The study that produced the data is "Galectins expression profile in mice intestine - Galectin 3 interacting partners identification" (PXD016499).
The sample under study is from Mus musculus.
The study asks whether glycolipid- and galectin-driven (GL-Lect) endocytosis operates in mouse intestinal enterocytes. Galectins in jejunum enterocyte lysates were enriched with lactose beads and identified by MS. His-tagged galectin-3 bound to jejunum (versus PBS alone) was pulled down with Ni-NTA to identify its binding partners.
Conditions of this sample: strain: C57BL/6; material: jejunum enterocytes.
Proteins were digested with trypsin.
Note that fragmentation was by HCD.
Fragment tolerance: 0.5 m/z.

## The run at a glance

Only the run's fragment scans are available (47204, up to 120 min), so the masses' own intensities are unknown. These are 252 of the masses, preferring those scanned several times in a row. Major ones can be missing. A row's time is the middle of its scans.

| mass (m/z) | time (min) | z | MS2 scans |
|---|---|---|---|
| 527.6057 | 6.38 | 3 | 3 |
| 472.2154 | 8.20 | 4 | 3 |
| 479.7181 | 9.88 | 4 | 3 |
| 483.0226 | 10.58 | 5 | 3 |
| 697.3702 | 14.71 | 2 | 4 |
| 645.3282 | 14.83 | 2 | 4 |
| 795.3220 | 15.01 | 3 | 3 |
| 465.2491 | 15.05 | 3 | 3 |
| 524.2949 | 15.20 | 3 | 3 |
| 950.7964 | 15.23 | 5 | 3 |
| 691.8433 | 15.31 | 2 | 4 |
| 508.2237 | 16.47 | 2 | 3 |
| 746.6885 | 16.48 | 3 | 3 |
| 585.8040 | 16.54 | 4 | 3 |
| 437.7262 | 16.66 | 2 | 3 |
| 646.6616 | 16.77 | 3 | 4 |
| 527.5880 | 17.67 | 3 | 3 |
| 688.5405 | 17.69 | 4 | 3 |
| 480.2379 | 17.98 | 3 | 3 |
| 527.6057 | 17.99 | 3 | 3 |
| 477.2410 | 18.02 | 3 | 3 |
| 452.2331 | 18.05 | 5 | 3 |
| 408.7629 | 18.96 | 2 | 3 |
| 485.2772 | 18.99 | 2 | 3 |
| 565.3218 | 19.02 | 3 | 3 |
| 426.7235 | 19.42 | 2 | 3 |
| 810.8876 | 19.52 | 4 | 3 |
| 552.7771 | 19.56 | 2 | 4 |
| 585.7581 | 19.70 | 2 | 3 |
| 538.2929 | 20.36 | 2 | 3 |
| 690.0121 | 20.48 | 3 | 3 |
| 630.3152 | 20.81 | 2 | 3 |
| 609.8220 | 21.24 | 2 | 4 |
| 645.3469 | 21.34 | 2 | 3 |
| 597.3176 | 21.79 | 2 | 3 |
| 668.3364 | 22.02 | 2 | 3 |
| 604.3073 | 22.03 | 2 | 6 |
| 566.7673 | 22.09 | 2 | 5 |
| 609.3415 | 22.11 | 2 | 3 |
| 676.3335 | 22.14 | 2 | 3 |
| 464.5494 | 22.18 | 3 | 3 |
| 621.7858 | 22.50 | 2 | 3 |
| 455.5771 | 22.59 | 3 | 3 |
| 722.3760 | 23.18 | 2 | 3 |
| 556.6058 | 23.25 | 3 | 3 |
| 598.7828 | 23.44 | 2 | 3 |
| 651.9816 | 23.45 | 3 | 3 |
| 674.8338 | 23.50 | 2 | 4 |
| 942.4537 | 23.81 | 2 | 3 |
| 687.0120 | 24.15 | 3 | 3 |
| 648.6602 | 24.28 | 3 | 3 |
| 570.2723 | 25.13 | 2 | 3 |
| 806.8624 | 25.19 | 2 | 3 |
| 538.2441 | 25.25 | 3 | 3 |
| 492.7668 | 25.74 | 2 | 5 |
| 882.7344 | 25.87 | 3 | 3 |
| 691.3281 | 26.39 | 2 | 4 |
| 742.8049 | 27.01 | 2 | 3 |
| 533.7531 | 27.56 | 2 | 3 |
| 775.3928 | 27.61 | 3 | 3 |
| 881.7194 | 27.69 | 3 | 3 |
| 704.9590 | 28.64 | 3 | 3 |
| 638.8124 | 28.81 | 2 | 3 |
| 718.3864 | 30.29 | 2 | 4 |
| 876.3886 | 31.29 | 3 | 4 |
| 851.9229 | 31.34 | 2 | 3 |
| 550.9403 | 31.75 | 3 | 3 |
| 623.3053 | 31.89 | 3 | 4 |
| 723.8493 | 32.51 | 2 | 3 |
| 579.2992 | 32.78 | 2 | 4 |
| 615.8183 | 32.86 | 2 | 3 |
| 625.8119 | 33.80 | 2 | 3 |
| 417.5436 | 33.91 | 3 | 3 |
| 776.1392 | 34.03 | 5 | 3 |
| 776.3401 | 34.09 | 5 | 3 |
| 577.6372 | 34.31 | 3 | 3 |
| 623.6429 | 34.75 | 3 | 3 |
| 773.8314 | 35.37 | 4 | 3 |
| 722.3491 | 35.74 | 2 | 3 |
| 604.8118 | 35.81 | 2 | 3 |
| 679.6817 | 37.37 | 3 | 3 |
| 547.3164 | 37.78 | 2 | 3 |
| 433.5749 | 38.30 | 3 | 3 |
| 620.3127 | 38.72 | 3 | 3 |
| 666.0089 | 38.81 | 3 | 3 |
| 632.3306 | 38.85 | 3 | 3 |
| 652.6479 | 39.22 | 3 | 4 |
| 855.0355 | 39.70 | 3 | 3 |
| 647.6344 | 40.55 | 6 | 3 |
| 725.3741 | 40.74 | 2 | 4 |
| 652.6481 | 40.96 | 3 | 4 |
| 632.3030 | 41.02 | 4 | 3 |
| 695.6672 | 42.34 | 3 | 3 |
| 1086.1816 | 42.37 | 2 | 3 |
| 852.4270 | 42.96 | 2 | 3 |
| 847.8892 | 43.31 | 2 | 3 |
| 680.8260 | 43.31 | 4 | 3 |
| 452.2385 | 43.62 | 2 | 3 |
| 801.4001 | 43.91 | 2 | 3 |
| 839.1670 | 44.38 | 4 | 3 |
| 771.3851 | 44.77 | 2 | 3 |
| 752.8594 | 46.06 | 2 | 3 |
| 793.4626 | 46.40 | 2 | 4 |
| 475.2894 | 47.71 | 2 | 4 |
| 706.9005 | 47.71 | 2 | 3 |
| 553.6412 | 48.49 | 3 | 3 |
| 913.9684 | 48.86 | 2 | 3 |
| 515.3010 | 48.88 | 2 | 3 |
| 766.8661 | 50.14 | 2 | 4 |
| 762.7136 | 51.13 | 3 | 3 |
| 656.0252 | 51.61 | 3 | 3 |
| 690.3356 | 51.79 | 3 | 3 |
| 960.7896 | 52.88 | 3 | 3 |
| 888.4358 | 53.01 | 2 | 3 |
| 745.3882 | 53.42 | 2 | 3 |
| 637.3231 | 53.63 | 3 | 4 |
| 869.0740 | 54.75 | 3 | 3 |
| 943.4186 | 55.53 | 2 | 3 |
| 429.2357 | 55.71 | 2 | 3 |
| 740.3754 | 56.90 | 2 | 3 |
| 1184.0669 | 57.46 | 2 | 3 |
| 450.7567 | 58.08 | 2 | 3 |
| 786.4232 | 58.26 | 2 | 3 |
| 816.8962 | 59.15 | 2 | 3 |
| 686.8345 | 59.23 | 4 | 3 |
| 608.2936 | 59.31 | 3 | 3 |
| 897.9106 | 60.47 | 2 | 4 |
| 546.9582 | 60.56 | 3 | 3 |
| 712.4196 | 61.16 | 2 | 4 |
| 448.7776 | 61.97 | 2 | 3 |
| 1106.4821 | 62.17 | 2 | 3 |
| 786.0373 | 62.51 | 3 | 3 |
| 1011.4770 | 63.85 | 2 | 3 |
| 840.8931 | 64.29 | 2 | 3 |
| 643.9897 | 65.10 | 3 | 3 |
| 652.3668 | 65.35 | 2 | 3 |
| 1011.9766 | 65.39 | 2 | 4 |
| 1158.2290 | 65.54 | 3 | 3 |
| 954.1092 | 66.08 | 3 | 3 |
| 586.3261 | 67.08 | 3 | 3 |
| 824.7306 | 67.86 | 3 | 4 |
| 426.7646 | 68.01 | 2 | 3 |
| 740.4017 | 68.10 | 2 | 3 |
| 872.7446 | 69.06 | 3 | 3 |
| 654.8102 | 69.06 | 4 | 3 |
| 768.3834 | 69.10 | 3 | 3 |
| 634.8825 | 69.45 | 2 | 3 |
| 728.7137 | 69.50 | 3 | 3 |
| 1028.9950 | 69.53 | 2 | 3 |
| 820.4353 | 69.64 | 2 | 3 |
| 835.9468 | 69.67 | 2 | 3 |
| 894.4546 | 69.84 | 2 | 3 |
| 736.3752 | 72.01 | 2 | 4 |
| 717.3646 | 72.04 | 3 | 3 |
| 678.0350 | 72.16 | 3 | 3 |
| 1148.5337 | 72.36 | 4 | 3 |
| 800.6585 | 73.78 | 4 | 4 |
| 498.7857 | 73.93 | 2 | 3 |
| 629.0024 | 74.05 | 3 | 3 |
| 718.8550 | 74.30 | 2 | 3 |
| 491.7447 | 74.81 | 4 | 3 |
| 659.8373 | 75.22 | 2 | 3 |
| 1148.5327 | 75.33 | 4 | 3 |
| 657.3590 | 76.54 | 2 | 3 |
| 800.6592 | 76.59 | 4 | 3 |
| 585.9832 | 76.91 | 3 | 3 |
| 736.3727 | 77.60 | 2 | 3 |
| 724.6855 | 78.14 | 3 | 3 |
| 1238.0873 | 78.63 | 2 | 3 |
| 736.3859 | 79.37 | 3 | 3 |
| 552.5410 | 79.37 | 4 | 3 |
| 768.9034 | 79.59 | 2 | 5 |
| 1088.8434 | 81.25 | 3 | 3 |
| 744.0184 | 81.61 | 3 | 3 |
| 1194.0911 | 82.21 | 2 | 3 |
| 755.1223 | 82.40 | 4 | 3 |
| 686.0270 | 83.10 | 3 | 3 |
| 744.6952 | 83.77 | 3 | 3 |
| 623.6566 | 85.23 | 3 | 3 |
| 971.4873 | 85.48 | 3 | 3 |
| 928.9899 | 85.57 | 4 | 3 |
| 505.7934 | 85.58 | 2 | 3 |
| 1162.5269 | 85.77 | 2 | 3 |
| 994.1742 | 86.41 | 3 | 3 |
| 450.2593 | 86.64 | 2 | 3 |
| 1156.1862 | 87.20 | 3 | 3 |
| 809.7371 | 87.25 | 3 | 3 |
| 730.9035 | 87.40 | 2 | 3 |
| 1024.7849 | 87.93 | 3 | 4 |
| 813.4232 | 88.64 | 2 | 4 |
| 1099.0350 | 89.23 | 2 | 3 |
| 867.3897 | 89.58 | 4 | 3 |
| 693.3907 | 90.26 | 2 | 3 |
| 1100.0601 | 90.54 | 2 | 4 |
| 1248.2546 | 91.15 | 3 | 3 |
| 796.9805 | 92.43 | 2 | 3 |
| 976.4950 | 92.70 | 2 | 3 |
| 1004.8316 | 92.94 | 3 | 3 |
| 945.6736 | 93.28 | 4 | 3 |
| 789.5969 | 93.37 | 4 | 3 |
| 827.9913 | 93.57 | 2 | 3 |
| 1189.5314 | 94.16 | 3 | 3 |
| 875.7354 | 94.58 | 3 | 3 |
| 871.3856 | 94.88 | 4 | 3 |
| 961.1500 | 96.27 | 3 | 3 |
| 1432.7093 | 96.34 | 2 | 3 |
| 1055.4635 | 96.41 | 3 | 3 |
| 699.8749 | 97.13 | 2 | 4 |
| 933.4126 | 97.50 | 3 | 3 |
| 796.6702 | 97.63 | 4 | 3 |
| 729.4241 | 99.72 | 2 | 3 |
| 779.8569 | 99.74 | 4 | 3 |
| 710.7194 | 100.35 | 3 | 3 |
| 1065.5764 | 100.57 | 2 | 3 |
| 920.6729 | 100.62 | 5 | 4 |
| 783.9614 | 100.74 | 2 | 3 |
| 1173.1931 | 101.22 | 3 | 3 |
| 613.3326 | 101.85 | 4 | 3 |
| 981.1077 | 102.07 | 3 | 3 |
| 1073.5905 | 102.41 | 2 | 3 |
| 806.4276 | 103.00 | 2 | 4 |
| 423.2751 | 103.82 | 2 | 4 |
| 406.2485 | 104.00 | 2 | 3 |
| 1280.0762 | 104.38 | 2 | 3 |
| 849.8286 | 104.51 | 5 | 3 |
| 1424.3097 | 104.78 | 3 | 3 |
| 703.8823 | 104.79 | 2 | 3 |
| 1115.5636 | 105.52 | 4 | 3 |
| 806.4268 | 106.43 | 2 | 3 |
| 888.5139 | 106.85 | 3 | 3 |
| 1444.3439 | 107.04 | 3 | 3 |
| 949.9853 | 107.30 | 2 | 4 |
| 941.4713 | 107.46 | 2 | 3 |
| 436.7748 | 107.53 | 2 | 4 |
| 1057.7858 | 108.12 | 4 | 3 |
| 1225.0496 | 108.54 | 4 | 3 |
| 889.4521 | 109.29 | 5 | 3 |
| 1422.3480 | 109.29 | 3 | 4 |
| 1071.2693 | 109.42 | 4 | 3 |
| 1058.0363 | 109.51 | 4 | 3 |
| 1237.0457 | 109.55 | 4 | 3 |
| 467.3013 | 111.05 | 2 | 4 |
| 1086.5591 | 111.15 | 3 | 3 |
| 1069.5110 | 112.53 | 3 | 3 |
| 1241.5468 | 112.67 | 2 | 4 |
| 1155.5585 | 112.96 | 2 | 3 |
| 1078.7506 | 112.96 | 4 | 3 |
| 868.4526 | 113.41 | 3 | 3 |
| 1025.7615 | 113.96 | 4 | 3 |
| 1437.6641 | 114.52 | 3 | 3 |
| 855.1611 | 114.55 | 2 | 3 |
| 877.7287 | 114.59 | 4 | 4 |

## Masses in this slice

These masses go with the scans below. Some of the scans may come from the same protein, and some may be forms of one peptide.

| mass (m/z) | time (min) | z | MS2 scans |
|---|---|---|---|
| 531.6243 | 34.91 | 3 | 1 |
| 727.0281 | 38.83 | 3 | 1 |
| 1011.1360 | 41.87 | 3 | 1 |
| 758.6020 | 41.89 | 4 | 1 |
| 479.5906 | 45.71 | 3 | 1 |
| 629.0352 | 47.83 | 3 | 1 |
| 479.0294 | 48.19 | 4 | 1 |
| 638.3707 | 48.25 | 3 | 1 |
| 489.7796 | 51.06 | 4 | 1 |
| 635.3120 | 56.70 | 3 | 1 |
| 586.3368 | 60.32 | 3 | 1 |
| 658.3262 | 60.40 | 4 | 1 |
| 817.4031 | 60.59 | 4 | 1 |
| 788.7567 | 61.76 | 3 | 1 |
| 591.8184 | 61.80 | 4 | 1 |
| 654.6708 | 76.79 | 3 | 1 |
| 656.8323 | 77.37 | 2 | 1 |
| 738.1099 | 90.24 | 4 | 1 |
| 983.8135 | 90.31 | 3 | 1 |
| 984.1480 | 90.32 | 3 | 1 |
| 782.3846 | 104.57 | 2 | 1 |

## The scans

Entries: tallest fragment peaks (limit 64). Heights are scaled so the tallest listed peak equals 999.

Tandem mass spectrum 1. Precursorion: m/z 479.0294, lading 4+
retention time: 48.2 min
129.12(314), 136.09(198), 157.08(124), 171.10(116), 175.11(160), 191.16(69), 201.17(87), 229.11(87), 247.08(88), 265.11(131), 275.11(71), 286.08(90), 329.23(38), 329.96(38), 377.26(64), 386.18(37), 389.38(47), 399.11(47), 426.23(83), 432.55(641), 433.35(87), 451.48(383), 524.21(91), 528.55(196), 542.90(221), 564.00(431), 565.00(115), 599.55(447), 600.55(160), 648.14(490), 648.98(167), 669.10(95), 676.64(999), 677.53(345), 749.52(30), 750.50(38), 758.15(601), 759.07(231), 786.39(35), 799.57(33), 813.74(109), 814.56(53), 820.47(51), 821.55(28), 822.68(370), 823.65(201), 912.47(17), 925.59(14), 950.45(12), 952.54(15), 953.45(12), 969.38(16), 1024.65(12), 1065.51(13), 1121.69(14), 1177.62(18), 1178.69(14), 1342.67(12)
Possible identities:
- LGVEYGPAAIREAGLLKR	near certain
Protein: Arginase-2, mitochondrial (Arg2, O08691)
Interpreted peaks: 136.09 (imm Y) | 157.08 (y1-18) | 171.10 (b2) | 175.11 (y1) | 265.11 (y4^2) | 286.08 (y2-17) | 329.23 (y6^2) | 399.11 (b4) | 432.55 (y12^3) | 451.48 (y13^3) | 528.55 (y9^2) | 542.90 (y15-18^3) | 564.00 (y10^2) | 599.55 (y11^2) | 648.14 (y12^2) | 676.64 (y13^2) | 758.15 (y14^2) | 786.39 (y7) | 813.74 (y15-18^2) | 822.68 (y15^2)

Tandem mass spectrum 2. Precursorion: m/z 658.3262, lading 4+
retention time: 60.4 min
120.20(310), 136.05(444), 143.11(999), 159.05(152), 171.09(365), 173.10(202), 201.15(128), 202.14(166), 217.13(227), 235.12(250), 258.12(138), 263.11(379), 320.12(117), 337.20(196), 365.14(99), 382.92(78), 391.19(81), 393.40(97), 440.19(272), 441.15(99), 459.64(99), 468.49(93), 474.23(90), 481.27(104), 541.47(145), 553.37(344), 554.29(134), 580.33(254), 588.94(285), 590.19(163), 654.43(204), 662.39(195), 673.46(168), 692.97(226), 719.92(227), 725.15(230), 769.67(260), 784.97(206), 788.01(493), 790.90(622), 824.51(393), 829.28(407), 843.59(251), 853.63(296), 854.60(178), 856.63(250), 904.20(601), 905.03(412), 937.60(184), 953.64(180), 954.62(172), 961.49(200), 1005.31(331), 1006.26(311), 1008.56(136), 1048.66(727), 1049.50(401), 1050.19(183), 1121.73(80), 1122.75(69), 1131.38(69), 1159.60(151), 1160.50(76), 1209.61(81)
Possible identities:
- AVSGGYSCVTMGGDHSLAIGTIIGHAR	very likely
Protein: Arginase-2, mitochondrial (Arg2, O08691)
Interpreted peaks: 136.05 (imm Y) | 143.11 (a2) | 171.09 (b2) | 258.12 (b3) | 365.14 (y3-18) | 440.19 (y4) | 441.15 (y4 M+1) | 553.37 (y5) | 554.29 (y5 M+1) | 673.46 (y13^2) | 788.01 (y16^2) | 824.51 (y8) | 853.63 (y17^2) | 904.20 (y18^2 or b19^2) | 937.60 (y9) | 953.64 (y19^2) | 1005.31 (y20^2) | 1008.56 (y10) | 1048.66 (y21^2) | 1121.73 (y11) | 1122.75 (y11 M+1)

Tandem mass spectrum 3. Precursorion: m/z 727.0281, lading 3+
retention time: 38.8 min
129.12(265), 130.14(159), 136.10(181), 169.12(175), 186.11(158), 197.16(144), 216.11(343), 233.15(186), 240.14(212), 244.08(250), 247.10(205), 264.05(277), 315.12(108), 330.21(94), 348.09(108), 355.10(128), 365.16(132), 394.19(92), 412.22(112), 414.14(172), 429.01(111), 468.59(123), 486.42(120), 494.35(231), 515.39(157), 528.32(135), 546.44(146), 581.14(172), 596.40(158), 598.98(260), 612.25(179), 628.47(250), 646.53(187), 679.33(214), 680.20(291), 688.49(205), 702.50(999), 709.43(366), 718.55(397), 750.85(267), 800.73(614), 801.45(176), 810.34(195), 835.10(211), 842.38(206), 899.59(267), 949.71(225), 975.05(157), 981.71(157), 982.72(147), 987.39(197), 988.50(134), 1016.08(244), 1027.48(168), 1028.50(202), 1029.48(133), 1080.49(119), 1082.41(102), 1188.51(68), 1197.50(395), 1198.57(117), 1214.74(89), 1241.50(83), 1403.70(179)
Possible identities:
- KGIGKENPYSSLEPVSQTNM	very likely
Protein: Solute carrier family 15 member 1 (Slc15a1, Q9JIP7)
Interpreted peaks: 136.10 (imm Y) | 169.12 (b2-17) | 186.11 (b2) | 247.10 (y2-17) | 264.05 (y2) | 348.09 (y3-17) | 365.16 (y3) | 494.35 (b9^2) | 581.14 (b11^2) | 596.40 (b6-17) | 679.33 (y6) | 702.50 (b13^2) | 709.43 (b7-18) | 750.85 (b14^2) | 800.73 (b15^2) | 835.10 (b16-18^2) | 987.39 (b9) | 988.50 (b9 M+1) | 1403.70 (b13)

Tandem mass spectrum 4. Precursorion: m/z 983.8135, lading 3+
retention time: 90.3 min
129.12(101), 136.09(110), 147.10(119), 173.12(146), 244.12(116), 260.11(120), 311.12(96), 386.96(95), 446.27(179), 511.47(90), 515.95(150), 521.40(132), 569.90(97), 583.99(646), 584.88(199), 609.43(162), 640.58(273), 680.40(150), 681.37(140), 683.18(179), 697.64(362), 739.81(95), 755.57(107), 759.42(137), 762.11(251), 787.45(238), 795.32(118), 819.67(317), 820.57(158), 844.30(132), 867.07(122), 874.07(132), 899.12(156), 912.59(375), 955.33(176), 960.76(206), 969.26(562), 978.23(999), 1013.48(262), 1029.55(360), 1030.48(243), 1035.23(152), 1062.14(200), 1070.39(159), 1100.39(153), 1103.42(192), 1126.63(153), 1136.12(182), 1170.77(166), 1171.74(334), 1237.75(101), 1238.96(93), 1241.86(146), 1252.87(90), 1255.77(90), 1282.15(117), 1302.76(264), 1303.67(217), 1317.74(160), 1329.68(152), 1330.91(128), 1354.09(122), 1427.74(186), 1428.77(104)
Possible identities:
- SRLSVEDLEHLNEDGELWFAYEGLK	near certain
Protein: Unconventional myosin-Va (Myo5c, E9Q1F5)
Interpreted peaks: 129.12 (y1-18) | 136.09 (imm Y) | 147.10 (y1) | 244.12 (b2) | 260.11 (y2) | 446.27 (y4) | 583.99 (b10^2) | 609.43 (y5) | 680.40 (y6) | 697.64 (b12^2) | 759.42 (a7) | 762.11 (b13^2) | 787.45 (b7) | 819.67 (b14^2) | 912.59 (b16^2) | 969.26 (b17^2) | 978.23 (prec-18^3) | 1013.48 (y8) | 1029.55 (b9) | 1030.48 (b9 M+1) | 1062.14 (b18^2) | 1126.63 (y9) | 1252.87 (b21^2) | 1255.77 (y10) | 1354.09 (y23^2) | 1427.74 (y12) | 1428.77 (y12 M+1)

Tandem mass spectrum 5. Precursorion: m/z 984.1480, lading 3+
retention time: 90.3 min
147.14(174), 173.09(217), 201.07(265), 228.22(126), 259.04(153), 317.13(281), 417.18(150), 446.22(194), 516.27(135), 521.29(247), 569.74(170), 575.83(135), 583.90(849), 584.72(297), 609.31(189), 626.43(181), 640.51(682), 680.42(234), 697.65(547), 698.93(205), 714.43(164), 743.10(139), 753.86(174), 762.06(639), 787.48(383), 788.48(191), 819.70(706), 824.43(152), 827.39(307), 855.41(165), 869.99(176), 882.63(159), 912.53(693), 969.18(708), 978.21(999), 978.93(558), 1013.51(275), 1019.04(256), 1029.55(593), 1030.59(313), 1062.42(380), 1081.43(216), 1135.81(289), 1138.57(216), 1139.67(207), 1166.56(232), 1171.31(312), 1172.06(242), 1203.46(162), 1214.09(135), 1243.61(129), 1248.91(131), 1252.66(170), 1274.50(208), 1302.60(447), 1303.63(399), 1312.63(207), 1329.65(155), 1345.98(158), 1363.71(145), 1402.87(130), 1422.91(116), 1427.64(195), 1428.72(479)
Possible identities:
- SRLSVEDLEHLNEDGELWFAYEGLK as its M+1 isotope	near certain
Protein: Unconventional myosin-Va (Myo5c, E9Q1F5)
Interpreted peaks: 147.14 (y1) | 317.13 (y3) | 446.22 (y4) | 583.90 (b10^2) | 609.31 (y5) | 640.51 (b11^2) | 680.42 (y6) | 697.65 (b12^2) | 714.43 (y12^2) | 762.06 (b13^2) | 787.48 (b7) | 788.48 (b7 M+1) | 819.70 (b14^2) | 827.39 (y7) | 912.53 (b16^2) | 969.18 (b17^2) | 1013.51 (y8) | 1029.55 (b9) | 1030.59 (b9 M+1) | 1062.42 (b18^2) | 1135.81 (b19^2) | 1138.57 (a10) | 1166.56 (b10) | 1171.31 (b20^2) | 1243.61 (b21-18^2) | 1252.66 (b21^2) | 1312.63 (y11) | 1345.98 (b23^2) | 1422.91 (y24-18^2) | 1427.64 (y12)

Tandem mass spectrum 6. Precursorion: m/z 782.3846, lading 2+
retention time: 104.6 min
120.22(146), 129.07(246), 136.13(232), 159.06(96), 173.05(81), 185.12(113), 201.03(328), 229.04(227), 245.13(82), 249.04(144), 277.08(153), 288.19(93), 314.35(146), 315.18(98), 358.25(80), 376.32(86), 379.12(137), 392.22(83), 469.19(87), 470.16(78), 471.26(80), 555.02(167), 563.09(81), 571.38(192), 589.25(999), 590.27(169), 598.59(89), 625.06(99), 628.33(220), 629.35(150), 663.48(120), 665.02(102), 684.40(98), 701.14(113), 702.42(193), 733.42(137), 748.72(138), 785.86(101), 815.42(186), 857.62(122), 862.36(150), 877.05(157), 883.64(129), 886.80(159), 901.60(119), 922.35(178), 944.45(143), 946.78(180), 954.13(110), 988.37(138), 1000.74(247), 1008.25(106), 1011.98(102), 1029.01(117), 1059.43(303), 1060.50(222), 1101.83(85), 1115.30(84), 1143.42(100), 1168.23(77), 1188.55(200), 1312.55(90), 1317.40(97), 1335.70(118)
Possible identities:
- DLFEDELIPLCEK	very likely
Protein: APOBEC1 complementation factor (A1cf, Q5YD48)
Interpreted peaks: 129.07 (y1-18) | 201.03 (a2) | 229.04 (b2) | 358.25 (b3-18) | 379.12 (y3) | 589.25 (y5) | 590.27 (y5 M+1) | 702.42 (y6) | 815.42 (y7) | 862.36 (b7) | 944.45 (y8) | 1059.43 (y9) | 1060.50 (y9 M+1) | 1188.55 (y10) | 1335.70 (y11)

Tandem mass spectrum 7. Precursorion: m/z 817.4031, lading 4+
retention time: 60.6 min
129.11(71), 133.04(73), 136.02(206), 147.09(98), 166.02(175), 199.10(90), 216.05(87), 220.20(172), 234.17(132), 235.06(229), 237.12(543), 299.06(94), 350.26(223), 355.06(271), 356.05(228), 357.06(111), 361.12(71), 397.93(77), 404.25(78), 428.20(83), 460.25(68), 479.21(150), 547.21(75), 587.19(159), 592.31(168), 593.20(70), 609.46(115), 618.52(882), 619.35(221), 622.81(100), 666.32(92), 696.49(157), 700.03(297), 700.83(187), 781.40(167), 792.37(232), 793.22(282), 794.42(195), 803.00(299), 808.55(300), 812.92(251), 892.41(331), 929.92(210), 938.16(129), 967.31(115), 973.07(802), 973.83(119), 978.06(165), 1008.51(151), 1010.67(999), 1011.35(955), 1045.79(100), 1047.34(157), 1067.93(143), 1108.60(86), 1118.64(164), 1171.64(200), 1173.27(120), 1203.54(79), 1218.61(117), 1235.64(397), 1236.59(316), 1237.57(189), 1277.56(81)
Possible identities:
- VHIEIGPDGRVTGEADVEFATHEEAVAAMSK as its M+1 isotope	very likely
Protein: Heterogeneous nuclear ribonucleoprotein F (Hnrnpf, Q9Z2X1)
Interpreted peaks: 129.11 (y1-18) | 147.09 (y1) | 216.05 (y2-18) | 234.17 (y2) | 237.12 (b2) | 350.26 (b3) | 479.21 (b4) | 587.19 (y11^2 or b11^2) | 592.31 (b5) | 593.20 (b5 M+1) | 622.81 (y12^2) | 666.32 (b13^2) | 696.49 (y13^2) | 812.92 (prec-18^4) | 892.41 (y26^3) | 938.16 (b18^2) | 973.07 (y28^3) | 1010.67 (y29^3) | 1011.35 (b19^2) | 1047.34 (b20^2 or y20^2) | 1203.54 (y23^2)

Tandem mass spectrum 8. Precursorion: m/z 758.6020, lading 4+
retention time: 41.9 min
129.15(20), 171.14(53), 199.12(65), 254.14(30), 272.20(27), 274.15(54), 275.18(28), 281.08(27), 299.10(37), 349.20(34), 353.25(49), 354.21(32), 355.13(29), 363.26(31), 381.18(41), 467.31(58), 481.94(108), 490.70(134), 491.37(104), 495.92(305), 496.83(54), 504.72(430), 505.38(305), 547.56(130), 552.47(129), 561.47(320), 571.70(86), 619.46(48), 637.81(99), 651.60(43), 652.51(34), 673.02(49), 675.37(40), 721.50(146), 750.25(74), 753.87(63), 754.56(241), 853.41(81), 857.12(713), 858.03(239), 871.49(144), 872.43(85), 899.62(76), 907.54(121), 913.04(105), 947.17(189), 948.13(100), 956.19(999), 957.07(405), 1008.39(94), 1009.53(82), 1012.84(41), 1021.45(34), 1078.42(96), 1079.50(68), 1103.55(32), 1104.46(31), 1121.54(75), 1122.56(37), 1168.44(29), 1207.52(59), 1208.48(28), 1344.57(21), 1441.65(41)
Possible identities:
- EGGHIVYDHLPTPSSPHESENEECVRI	very likely
Protein: Arginase-2, mitochondrial (Arg2, O08691)
Interpreted peaks: 353.25 (a4) | 363.26 (b4-18) | 381.18 (b4) | 504.72 (b9^2) | 552.47 (b10-18^2) | 561.47 (b10^2) | 571.70 (y15^3) | 619.46 (y5) | 637.81 (y17^3) | 673.02 (y11^2) | 721.50 (y12^2 or y19^3) | 754.56 (prec-18^4) | 853.41 (b8-18) | 857.12 (y15^2) | 871.49 (b8) | 872.43 (b8 M+1) | 907.54 (y16^2) | 913.04 (b17^2) | 947.17 (y17-18^2) | 956.19 (y17^2) | 1008.39 (b9) | 1078.42 (y9) | 1079.50 (y9 M+1) | 1103.55 (b10-18) | 1121.54 (b10) | 1122.56 (b10 M+1) | 1207.52 (y10) | 1208.48 (y10 M+1) | 1344.57 (y11) | 1441.65 (y12)

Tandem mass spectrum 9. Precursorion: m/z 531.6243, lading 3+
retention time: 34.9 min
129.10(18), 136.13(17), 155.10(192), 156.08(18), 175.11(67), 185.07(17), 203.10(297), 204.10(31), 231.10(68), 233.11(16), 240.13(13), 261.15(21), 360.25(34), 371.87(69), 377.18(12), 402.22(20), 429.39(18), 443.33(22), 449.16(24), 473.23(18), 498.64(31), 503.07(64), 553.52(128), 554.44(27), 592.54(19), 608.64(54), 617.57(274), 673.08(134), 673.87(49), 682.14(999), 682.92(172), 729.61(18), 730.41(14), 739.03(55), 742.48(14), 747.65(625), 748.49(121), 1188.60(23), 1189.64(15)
Possible identities:
- VMEQTFDRLIGKR	near certain
Protein: Arginase-2, mitochondrial (Arg2, O08691)
Interpreted peaks: 175.11 (y1) | 203.10 (a2) | 231.10 (b2) | 371.87 (y6^2) | 498.64 (y12^3) | 503.07 (y8^2) | 553.52 (y9^2) | 617.57 (y10^2 or b10^2) | 673.08 (y11-18^2) | 682.14 (y11^2) | 742.48 (y6) | 747.65 (y12^2)

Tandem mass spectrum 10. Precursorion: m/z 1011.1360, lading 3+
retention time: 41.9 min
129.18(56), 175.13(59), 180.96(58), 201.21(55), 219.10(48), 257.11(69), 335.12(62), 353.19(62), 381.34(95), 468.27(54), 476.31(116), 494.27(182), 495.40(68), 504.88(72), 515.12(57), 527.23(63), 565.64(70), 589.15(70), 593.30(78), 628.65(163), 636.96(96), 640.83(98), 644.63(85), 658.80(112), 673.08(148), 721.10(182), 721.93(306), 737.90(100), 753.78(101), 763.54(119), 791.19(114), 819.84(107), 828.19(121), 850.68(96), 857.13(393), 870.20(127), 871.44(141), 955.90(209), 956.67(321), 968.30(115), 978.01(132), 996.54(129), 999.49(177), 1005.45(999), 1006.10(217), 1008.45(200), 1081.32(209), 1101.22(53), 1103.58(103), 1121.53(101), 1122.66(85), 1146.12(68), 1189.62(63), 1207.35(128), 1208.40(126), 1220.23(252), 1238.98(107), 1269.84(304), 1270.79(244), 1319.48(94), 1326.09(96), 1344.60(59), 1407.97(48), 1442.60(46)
Same neutral mass as scan 8, at another charge and at about the same time. The peaks in common include that scan's b4, b8, b9, b10, y11, y11^2, y15^2 and y17^2.
Possible identities:
- EGGHIVYDHLPTPSSPHESENEECVRI	very likely
Protein: Arginase-2, mitochondrial (Arg2, O08691)
Interpreted peaks: 353.19 (a4) | 381.34 (b4) | 476.31 (b5-18) | 494.27 (b5) | 495.40 (b5 M+1) | 593.30 (b6) | 673.08 (y11^2) | 721.10 (y19^3 or y12^2) | 857.13 (y15^2) | 871.44 (b8) | 955.90 (y17^2) | 968.30 (y26^3 or b18-18^2) | 1005.45 (prec-18^3) | 1008.45 (b9) | 1081.32 (y19^2) | 1103.58 (b10-18) | 1121.53 (b10) | 1122.66 (b10 M+1) | 1189.62 (y10-18) | 1207.35 (y10 or b22^2) | 1220.23 (y21^2) | 1269.84 (y22^2) | 1319.48 (b12) | 1326.09 (y23^2) | 1344.60 (y11)

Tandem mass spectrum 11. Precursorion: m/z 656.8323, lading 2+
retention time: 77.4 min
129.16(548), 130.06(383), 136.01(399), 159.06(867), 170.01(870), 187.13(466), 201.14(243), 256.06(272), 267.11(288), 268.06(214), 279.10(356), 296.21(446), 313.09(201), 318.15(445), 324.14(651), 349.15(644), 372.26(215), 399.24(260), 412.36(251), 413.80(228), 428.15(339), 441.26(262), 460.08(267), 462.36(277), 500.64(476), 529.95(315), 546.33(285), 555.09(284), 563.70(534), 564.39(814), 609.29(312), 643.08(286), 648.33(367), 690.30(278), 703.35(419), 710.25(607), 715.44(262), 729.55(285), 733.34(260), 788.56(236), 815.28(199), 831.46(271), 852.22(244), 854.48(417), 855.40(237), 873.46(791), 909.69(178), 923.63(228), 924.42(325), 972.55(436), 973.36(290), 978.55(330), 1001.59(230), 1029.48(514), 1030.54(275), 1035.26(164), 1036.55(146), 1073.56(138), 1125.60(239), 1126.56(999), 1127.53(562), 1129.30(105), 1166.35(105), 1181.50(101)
Possible identities:
- WPGVYTFLSDK	near certain
Protein: Granzyme A (Gzma, P11032)
Interpreted peaks: 129.16 (y1-18) | 136.01 (imm Y) | 256.06 (a2) | 267.11 (b2-17) | 313.09 (a3) | 349.15 (y3) | 462.36 (y4) | 563.70 (y10^2) | 609.29 (y5) | 710.25 (y6) | 873.46 (y7) | 972.55 (y8) | 973.36 (y8 M+1) | 1029.48 (y9) | 1030.54 (y9 M+1) | 1126.56 (y10) | 1127.53 (y10 M+1)

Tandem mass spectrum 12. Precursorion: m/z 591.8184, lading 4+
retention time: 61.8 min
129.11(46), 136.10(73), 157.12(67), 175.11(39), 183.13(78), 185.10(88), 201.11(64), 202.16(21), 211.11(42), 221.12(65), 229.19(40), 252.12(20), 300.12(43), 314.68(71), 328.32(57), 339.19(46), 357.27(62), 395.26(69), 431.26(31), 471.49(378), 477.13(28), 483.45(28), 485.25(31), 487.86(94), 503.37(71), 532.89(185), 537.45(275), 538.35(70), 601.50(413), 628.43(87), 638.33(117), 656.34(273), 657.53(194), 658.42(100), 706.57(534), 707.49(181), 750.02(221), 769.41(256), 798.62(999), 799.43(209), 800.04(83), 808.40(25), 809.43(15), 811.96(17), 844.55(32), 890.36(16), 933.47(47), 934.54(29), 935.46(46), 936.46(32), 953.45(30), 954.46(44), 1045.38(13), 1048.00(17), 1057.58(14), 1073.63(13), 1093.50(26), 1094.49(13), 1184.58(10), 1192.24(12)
Possible identities:
- KLDPDSIPSPIQVIENDRATR	near certain
Protein: SEC24 homolog D, COPII coat complex component (Sec24d, Q6NXL1)
Interpreted peaks: 157.12 (y1-18) | 175.11 (y1) | 252.12 (y4^2) | 339.19 (b3-18) | 357.27 (b3) | 431.26 (y7^2) | 471.49 (y12^3) | 485.25 (y4-18) | 487.86 (y8^2) | 503.37 (y4) | 532.89 (y14^3) | 537.45 (y9^2) | 601.50 (y10^2) | 628.43 (a6) | 638.33 (b6-18) | 656.34 (b6) | 706.57 (y12^2) | 750.02 (y13^2) | 769.41 (b7) | 798.62 (y14^2) | 935.46 (b9-18) | 953.45 (b9) | 1073.63 (y9)

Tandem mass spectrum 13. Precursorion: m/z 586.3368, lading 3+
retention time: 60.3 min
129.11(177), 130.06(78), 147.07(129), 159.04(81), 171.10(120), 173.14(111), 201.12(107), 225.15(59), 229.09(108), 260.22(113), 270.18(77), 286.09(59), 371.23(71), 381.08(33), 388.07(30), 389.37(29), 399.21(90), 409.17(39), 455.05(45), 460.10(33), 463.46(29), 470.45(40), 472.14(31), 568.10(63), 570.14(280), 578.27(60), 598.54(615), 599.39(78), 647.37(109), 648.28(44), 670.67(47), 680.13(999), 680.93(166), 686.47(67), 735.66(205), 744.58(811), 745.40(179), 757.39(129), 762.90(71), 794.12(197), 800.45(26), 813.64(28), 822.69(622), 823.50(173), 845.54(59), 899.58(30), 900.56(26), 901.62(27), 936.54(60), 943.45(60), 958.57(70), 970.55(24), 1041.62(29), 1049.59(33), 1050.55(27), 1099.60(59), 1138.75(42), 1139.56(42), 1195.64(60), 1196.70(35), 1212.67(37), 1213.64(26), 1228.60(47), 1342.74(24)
Relative to scan 1, the neutral mass is about 156.10 Da lighter. The peaks in common include that scan's b2 and b4. Moved by the same mass, divided by the ion's charge: that scan's y12^2 to 570.14 (y11^2 here), y13^2 to 598.54 (y12^2 here), y14^2 to 680.13 (y13^2 here), y15^2 to 744.58 (y14^2 here).
Possible identities:
- LGVEYGPAAIREAGLLK	near certain
Protein: Arginase-2, mitochondrial (Arg2, O08691)
Interpreted peaks: 129.11 (y1-18) | 147.07 (y1) | 171.10 (b2) | 260.22 (y2) | 270.18 (b3) | 371.23 (a4) | 399.21 (b4) | 570.14 (y11^2) | 598.54 (y12^2) | 680.13 (y13^2) | 735.66 (y14-18^2) | 744.58 (y14^2) | 794.12 (y15^2) | 822.69 (y16^2) | 899.58 (y8) | 970.55 (y9) | 1041.62 (y10) | 1138.75 (y11) | 1195.64 (y12) | 1196.70 (y12 M+1)

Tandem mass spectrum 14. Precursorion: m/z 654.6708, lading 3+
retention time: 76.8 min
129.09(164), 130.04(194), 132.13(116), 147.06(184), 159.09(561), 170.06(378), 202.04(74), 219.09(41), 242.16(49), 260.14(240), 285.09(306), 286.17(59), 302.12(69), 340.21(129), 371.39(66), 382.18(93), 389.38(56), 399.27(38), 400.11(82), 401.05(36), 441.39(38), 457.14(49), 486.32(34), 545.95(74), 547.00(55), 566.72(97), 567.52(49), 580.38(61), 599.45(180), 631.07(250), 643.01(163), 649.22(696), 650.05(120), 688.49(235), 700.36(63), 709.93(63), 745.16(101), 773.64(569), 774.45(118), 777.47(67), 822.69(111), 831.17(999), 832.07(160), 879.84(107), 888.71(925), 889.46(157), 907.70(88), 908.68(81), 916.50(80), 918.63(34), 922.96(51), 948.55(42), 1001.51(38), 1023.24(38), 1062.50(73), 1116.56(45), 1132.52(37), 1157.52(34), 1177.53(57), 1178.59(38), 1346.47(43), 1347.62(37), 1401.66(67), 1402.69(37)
Possible identities:
- WDDGLDQYRLTPLELK	near certain
Protein: Bifunctional 3'-phosphoadenosine 5'-phosphosulfate synthase 2 (Papss2, O88428)
Interpreted peaks: 129.09 (y1-18) | 130.04 (y1-17) | 147.06 (y1) | 159.09 (imm W) | 242.16 (y2-18) | 260.14 (y2) | 302.12 (b2) | 389.38 (y3) | 599.45 (y5) | 631.07 (y10^2) | 688.49 (y11^2) | 700.36 (y6) | 745.16 (y12^2) | 773.64 (y13^2) | 831.17 (y14^2) | 879.84 (y15-18^2 or y15-17^2) | 888.71 (y15^2)

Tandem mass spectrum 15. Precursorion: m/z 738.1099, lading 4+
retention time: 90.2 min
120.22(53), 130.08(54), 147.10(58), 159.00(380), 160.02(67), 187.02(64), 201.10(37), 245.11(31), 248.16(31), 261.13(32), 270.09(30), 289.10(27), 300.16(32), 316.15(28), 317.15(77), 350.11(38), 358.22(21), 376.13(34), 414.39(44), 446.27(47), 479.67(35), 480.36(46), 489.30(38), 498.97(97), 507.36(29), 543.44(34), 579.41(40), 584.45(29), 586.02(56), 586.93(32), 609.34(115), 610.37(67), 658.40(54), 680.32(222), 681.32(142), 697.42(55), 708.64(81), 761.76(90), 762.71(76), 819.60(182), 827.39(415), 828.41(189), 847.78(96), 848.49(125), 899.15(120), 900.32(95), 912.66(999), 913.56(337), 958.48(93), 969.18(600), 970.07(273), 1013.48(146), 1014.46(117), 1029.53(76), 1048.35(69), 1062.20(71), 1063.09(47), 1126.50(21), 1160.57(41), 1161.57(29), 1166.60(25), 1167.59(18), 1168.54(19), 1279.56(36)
The same neutral mass as scan 4, at another charge and at about the same time. Recurring here: that scan's b16^2, b17^2, b18^2, y1, y4, y5, y6 and y8.
Possible identities:
- SRLSVEDLEHLNEDGELWFAYEGLK	near certain
Protein: Unconventional myosin-Va (Myo5c, E9Q1F5)
Interpreted peaks: 130.08 (y1-17) | 147.10 (y1) | 159.00 (imm W) | 300.16 (y3-17) | 317.15 (y3) | 446.27 (y4) | 507.36 (y8^2) | 609.34 (y5) | 680.32 (y6) | 697.42 (b12^2) | 708.64 (b18^3) | 761.76 (b13^2) | 819.60 (b14^2) | 827.39 (y7) | 828.41 (y7 M+1) | 847.78 (b15^2) | 912.66 (b16^2) | 969.18 (b17^2) | 1013.48 (y8) | 1014.46 (y8 M+1) | 1029.53 (b9) | 1062.20 (b18^2) | 1166.60 (b10) | 1167.59 (b10 M+1) | 1279.56 (b11)

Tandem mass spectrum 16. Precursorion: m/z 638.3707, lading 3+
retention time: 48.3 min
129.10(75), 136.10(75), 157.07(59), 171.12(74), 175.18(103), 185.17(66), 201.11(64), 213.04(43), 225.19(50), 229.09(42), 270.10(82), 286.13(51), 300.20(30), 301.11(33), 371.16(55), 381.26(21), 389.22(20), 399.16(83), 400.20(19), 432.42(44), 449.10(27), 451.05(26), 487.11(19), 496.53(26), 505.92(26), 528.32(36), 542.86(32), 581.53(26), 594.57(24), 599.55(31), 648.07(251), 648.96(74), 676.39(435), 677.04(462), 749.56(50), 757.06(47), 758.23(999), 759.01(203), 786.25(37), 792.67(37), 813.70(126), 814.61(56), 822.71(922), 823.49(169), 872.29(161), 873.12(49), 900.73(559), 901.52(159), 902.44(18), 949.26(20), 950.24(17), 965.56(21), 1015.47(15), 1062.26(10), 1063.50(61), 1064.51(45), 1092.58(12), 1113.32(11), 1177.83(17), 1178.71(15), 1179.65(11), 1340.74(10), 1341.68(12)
The same neutral mass as scan 1, in a different charge state and at about the same time. Shared peaks include that scan's y1, y9^2, y11^2, y12^2, y12^3, y13^2, y14^2 and y15^2.
Possible identities:
- LGVEYGPAAIREAGLLKR	near certain
Protein: Arginase-2, mitochondrial (Arg2, O08691)
Interpreted peaks: 136.10 (imm Y) | 157.07 (y1-18) | 171.12 (b2) | 175.18 (y1) | 270.10 (b3) | 286.13 (y2-17) | 371.16 (a4) | 381.26 (b4-18) | 399.16 (b4) | 400.20 (b4 M+1) | 432.42 (y12^3) | 528.32 (y9^2) | 599.55 (y11^2) | 648.07 (y12^2) | 676.39 (y13^2) | 758.23 (y14^2) | 813.70 (y15-18^2) | 822.71 (y15^2) | 872.29 (y16^2) | 900.73 (y17^2)

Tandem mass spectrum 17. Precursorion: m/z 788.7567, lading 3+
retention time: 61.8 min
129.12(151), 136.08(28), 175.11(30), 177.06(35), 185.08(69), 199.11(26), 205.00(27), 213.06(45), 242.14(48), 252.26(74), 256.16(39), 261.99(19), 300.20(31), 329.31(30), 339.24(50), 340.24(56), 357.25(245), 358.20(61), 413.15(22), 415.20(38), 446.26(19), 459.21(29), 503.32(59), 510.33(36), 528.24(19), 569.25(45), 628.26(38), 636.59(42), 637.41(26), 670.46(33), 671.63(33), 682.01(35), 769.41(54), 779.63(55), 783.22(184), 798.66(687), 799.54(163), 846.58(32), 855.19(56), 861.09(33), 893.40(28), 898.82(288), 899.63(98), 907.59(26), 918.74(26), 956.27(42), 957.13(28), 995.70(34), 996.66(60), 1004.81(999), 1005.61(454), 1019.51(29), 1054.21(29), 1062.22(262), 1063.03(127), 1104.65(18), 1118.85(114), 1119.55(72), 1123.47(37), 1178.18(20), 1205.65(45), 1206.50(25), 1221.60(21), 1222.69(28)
The same neutral mass as scan 12, in a different charge state and at about the same time. The peaks in common include that scan's b3, b7, y1, y4, y4^2 and y14^2.
Possible identities:
- KLDPDSIPSPIQVIENDRATR	near certain
Protein: SEC24 homolog D, COPII coat complex component (Sec24d, Q6NXL1)
Interpreted peaks: 175.11 (y1) | 242.14 (b2) | 252.26 (y4^2) | 339.24 (b3-18) | 340.24 (b3-17) | 357.25 (b3) | 358.20 (b3 M+1) | 503.32 (y4) | 569.25 (b5) | 769.41 (b7) | 798.66 (y14^2) | 855.19 (y15^2) | 898.82 (y16^2) | 1004.81 (y18^2) | 1062.22 (y19^2) | 1118.85 (y20^2)

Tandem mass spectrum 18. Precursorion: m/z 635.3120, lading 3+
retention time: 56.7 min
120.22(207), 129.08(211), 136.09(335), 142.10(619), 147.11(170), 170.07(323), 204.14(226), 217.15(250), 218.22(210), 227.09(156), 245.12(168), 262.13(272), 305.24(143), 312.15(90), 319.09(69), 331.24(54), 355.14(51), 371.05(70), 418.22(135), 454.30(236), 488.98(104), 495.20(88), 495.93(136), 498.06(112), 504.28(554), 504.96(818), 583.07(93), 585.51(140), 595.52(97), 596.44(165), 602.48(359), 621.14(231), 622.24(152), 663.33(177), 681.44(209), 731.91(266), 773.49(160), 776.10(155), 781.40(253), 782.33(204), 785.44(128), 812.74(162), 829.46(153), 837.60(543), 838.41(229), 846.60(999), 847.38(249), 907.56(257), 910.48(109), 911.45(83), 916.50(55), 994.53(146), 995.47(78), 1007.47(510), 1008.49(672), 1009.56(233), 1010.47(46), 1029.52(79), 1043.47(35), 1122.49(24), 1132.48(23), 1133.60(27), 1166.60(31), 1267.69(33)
Possible identities:
- AGAGPSPAGDDVTFPEFLR	very likely
Protein: Carbohydrate sulfotransferase 14 (Chst14, Q80V53)
Interpreted peaks: 120.22 (imm F) | 129.08 (b2) | 331.24 (y5^2) | 418.22 (y3-17) | 498.06 (b12^2) | 504.96 (y8^2) | 776.10 (y14^2) | 781.40 (b10) | 1008.49 (y8) | 1009.56 (y8 M+1)

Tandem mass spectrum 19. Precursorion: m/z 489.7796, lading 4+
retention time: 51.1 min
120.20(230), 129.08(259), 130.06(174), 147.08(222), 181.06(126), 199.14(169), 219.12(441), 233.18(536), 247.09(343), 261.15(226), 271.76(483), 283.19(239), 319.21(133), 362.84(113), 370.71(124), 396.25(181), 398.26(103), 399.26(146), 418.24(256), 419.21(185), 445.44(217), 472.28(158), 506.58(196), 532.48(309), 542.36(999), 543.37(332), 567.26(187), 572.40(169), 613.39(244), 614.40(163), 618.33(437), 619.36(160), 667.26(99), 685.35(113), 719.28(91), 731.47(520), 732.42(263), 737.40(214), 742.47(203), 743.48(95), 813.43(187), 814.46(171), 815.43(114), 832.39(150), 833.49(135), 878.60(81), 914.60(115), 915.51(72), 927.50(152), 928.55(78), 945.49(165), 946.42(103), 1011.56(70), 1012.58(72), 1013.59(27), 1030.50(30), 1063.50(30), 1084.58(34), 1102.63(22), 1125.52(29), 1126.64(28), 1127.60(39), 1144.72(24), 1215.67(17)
Possible identities:
- LFIFHSSLPTAEAPGKLK	near certain
Protein: SEC24 homolog D, COPII coat complex component (Sec24d, Q6NXL1)
Interpreted peaks: 120.20 (imm F) | 129.08 (y1-18) | 147.08 (y1) | 233.18 (a2) | 261.15 (b2) | 271.76 (y5^2) | 445.44 (y4) | 506.58 (y10^2) | 542.36 (y5) | 543.37 (y5 M+1) | 572.40 (b10^2) | 613.39 (y6) | 742.47 (y7) | 743.48 (y7 M+1) | 813.43 (y8) | 832.39 (b7) | 914.60 (y9) | 915.51 (y9 M+1) | 927.50 (b8-18) | 928.55 (b8-18 M+1) | 945.49 (b8) | 946.42 (b8 M+1) | 1011.56 (y10) | 1125.52 (b10-18)

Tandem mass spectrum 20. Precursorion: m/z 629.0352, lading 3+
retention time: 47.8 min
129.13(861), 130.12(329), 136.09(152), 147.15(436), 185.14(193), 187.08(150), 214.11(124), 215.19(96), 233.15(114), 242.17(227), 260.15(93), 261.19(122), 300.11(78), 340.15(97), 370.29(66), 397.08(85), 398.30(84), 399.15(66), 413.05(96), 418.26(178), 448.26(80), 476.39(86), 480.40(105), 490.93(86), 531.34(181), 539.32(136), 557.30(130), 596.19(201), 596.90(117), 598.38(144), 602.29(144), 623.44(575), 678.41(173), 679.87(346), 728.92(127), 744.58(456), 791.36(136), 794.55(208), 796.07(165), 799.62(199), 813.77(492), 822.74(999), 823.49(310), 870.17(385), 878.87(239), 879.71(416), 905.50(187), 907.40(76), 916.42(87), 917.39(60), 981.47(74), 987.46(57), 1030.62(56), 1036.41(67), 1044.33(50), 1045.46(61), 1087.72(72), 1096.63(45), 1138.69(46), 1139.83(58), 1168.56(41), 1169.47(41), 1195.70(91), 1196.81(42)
Relative to scan 13, this peptide measures about 128.10 Da heavier. Recurring here: that scan's y1, y2, y11, y12, y12^2, y13^2, y14^2 and y16^2.
Possible identities:
- KLGVEYGPAAIREAGLLK	near certain
Protein: Arginase-2, mitochondrial (Arg2, O08691)
Interpreted peaks: 129.13 (y1-18) | 136.09 (imm Y) | 147.15 (y1) | 187.08 (y3^2) | 214.11 (a2) | 242.17 (b2) | 260.15 (y2) | 370.29 (a4) | 598.38 (y12^2) | 623.44 (prec-18^3) | 679.87 (y13^2) | 744.58 (y14^2) | 813.77 (b16^2) | 822.74 (y16^2) | 870.17 (b17^2) | 878.87 (y17^2) | 1138.69 (y11) | 1195.70 (y12) | 1196.81 (y12 M+1)

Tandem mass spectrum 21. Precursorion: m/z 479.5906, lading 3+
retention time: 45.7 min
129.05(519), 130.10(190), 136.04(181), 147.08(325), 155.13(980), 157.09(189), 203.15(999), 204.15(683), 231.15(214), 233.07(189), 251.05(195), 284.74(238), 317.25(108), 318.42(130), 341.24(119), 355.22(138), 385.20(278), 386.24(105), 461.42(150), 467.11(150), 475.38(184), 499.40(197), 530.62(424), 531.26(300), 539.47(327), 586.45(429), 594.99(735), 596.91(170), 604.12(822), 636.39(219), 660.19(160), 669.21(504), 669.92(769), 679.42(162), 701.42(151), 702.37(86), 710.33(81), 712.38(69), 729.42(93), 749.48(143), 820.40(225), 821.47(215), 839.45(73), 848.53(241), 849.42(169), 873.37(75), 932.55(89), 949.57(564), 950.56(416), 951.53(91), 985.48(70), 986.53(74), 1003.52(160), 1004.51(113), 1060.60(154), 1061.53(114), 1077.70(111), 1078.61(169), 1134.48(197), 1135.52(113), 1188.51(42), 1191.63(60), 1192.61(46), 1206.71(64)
Relative to scan 9, the neutral mass is about 156.10 Da lighter. The peaks in common include that scan's b2. Moved by the same mass, divided by the ion's charge: that scan's y6 to 586.45 (y5 here), y9^2 to 475.38 (y8^2 here), y11^2 to 604.12 (y10^2 here), y12^2 to 669.21 (y11^2 here).
Possible identities:
- VMEQTFDRLIGK	near certain
Protein: Arginase-2, mitochondrial (Arg2, O08691)
Interpreted peaks: 129.05 (y1-18) | 147.08 (y1) | 203.15 (a2) | 204.15 (y2) | 231.15 (b2) | 317.25 (y3) | 475.38 (y8^2) | 539.47 (y9^2) | 586.45 (y5) | 594.99 (y10-18^2) | 604.12 (y10^2) | 669.21 (y11^2) | 701.42 (y6) | 702.37 (y6 M+1) | 848.53 (y7) | 849.42 (y7 M+1) | 932.55 (y8-17) | 949.57 (y8) | 950.56 (y8 M+1) | 1060.60 (y9-17) | 1061.53 (y9-17 M+1) | 1077.70 (y9) | 1206.71 (y10)

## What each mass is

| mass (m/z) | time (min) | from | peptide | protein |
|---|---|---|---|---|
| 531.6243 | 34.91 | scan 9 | VMEQTFDRLIGKR | Arg2 |
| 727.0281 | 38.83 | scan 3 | KGIGKENPYSSLEPVSQTNM | Slc15a1 |
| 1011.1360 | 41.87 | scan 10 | EGGHIVYDHLPTPSSPHESENEECVRI | Arg2 |
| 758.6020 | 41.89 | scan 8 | EGGHIVYDHLPTPSSPHESENEECVRI | Arg2 |
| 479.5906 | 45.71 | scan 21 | VMEQTFDRLIGK | Arg2 |
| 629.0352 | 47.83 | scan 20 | KLGVEYGPAAIREAGLLK | Arg2 |
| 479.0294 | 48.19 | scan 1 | LGVEYGPAAIREAGLLKR | Arg2 |
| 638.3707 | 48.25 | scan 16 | LGVEYGPAAIREAGLLKR | Arg2 |
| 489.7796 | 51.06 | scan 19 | LFIFHSSLPTAEAPGKLK | Sec24d |
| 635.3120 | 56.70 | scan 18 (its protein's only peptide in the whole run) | AGAGPSPAGDDVTFPEFLR | Chst14 (rests on one peptide) |
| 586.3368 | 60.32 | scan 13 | LGVEYGPAAIREAGLLK | Arg2 |
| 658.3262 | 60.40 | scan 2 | AVSGGYSCVTMGGDHSLAIGTIIGHAR | Arg2 |
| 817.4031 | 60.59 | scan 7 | VHIEIGPDGRVTGEADVEFATHEEAVAAMSK as its M+1 isotope | Hnrnpf |
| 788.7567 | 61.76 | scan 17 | KLDPDSIPSPIQVIENDRATR | Sec24d |
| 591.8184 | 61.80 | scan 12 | KLDPDSIPSPIQVIENDRATR | Sec24d |
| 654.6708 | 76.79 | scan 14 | WDDGLDQYRLTPLELK | Papss2 |
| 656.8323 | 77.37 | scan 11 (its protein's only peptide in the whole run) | WPGVYTFLSDK | Gzma (rests on one peptide) |
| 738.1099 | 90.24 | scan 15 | SRLSVEDLEHLNEDGELWFAYEGLK | Myo5c |
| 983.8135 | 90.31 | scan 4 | SRLSVEDLEHLNEDGELWFAYEGLK | Myo5c |
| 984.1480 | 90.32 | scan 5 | SRLSVEDLEHLNEDGELWFAYEGLK as its M+1 isotope | Myo5c |
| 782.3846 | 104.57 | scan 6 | DLFEDELIPLCEK | A1cf |

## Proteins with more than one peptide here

- Scans 1, 2, 8, 9, 10, 13, 16, 20 and 21: 7 peptides of Arginase-2, mitochondrial (Arg2, O08691). These scans cover residues 39-57, 106-132, 230-242 and 328-354 of its 354 residues.
- Scans 12, 17 and 19: 2 peptides of SEC24 homolog D, COPII coat complex component (Sec24d, Q6NXL1). These scans cover residues 258-278 and 577-594 of its 1032 residues.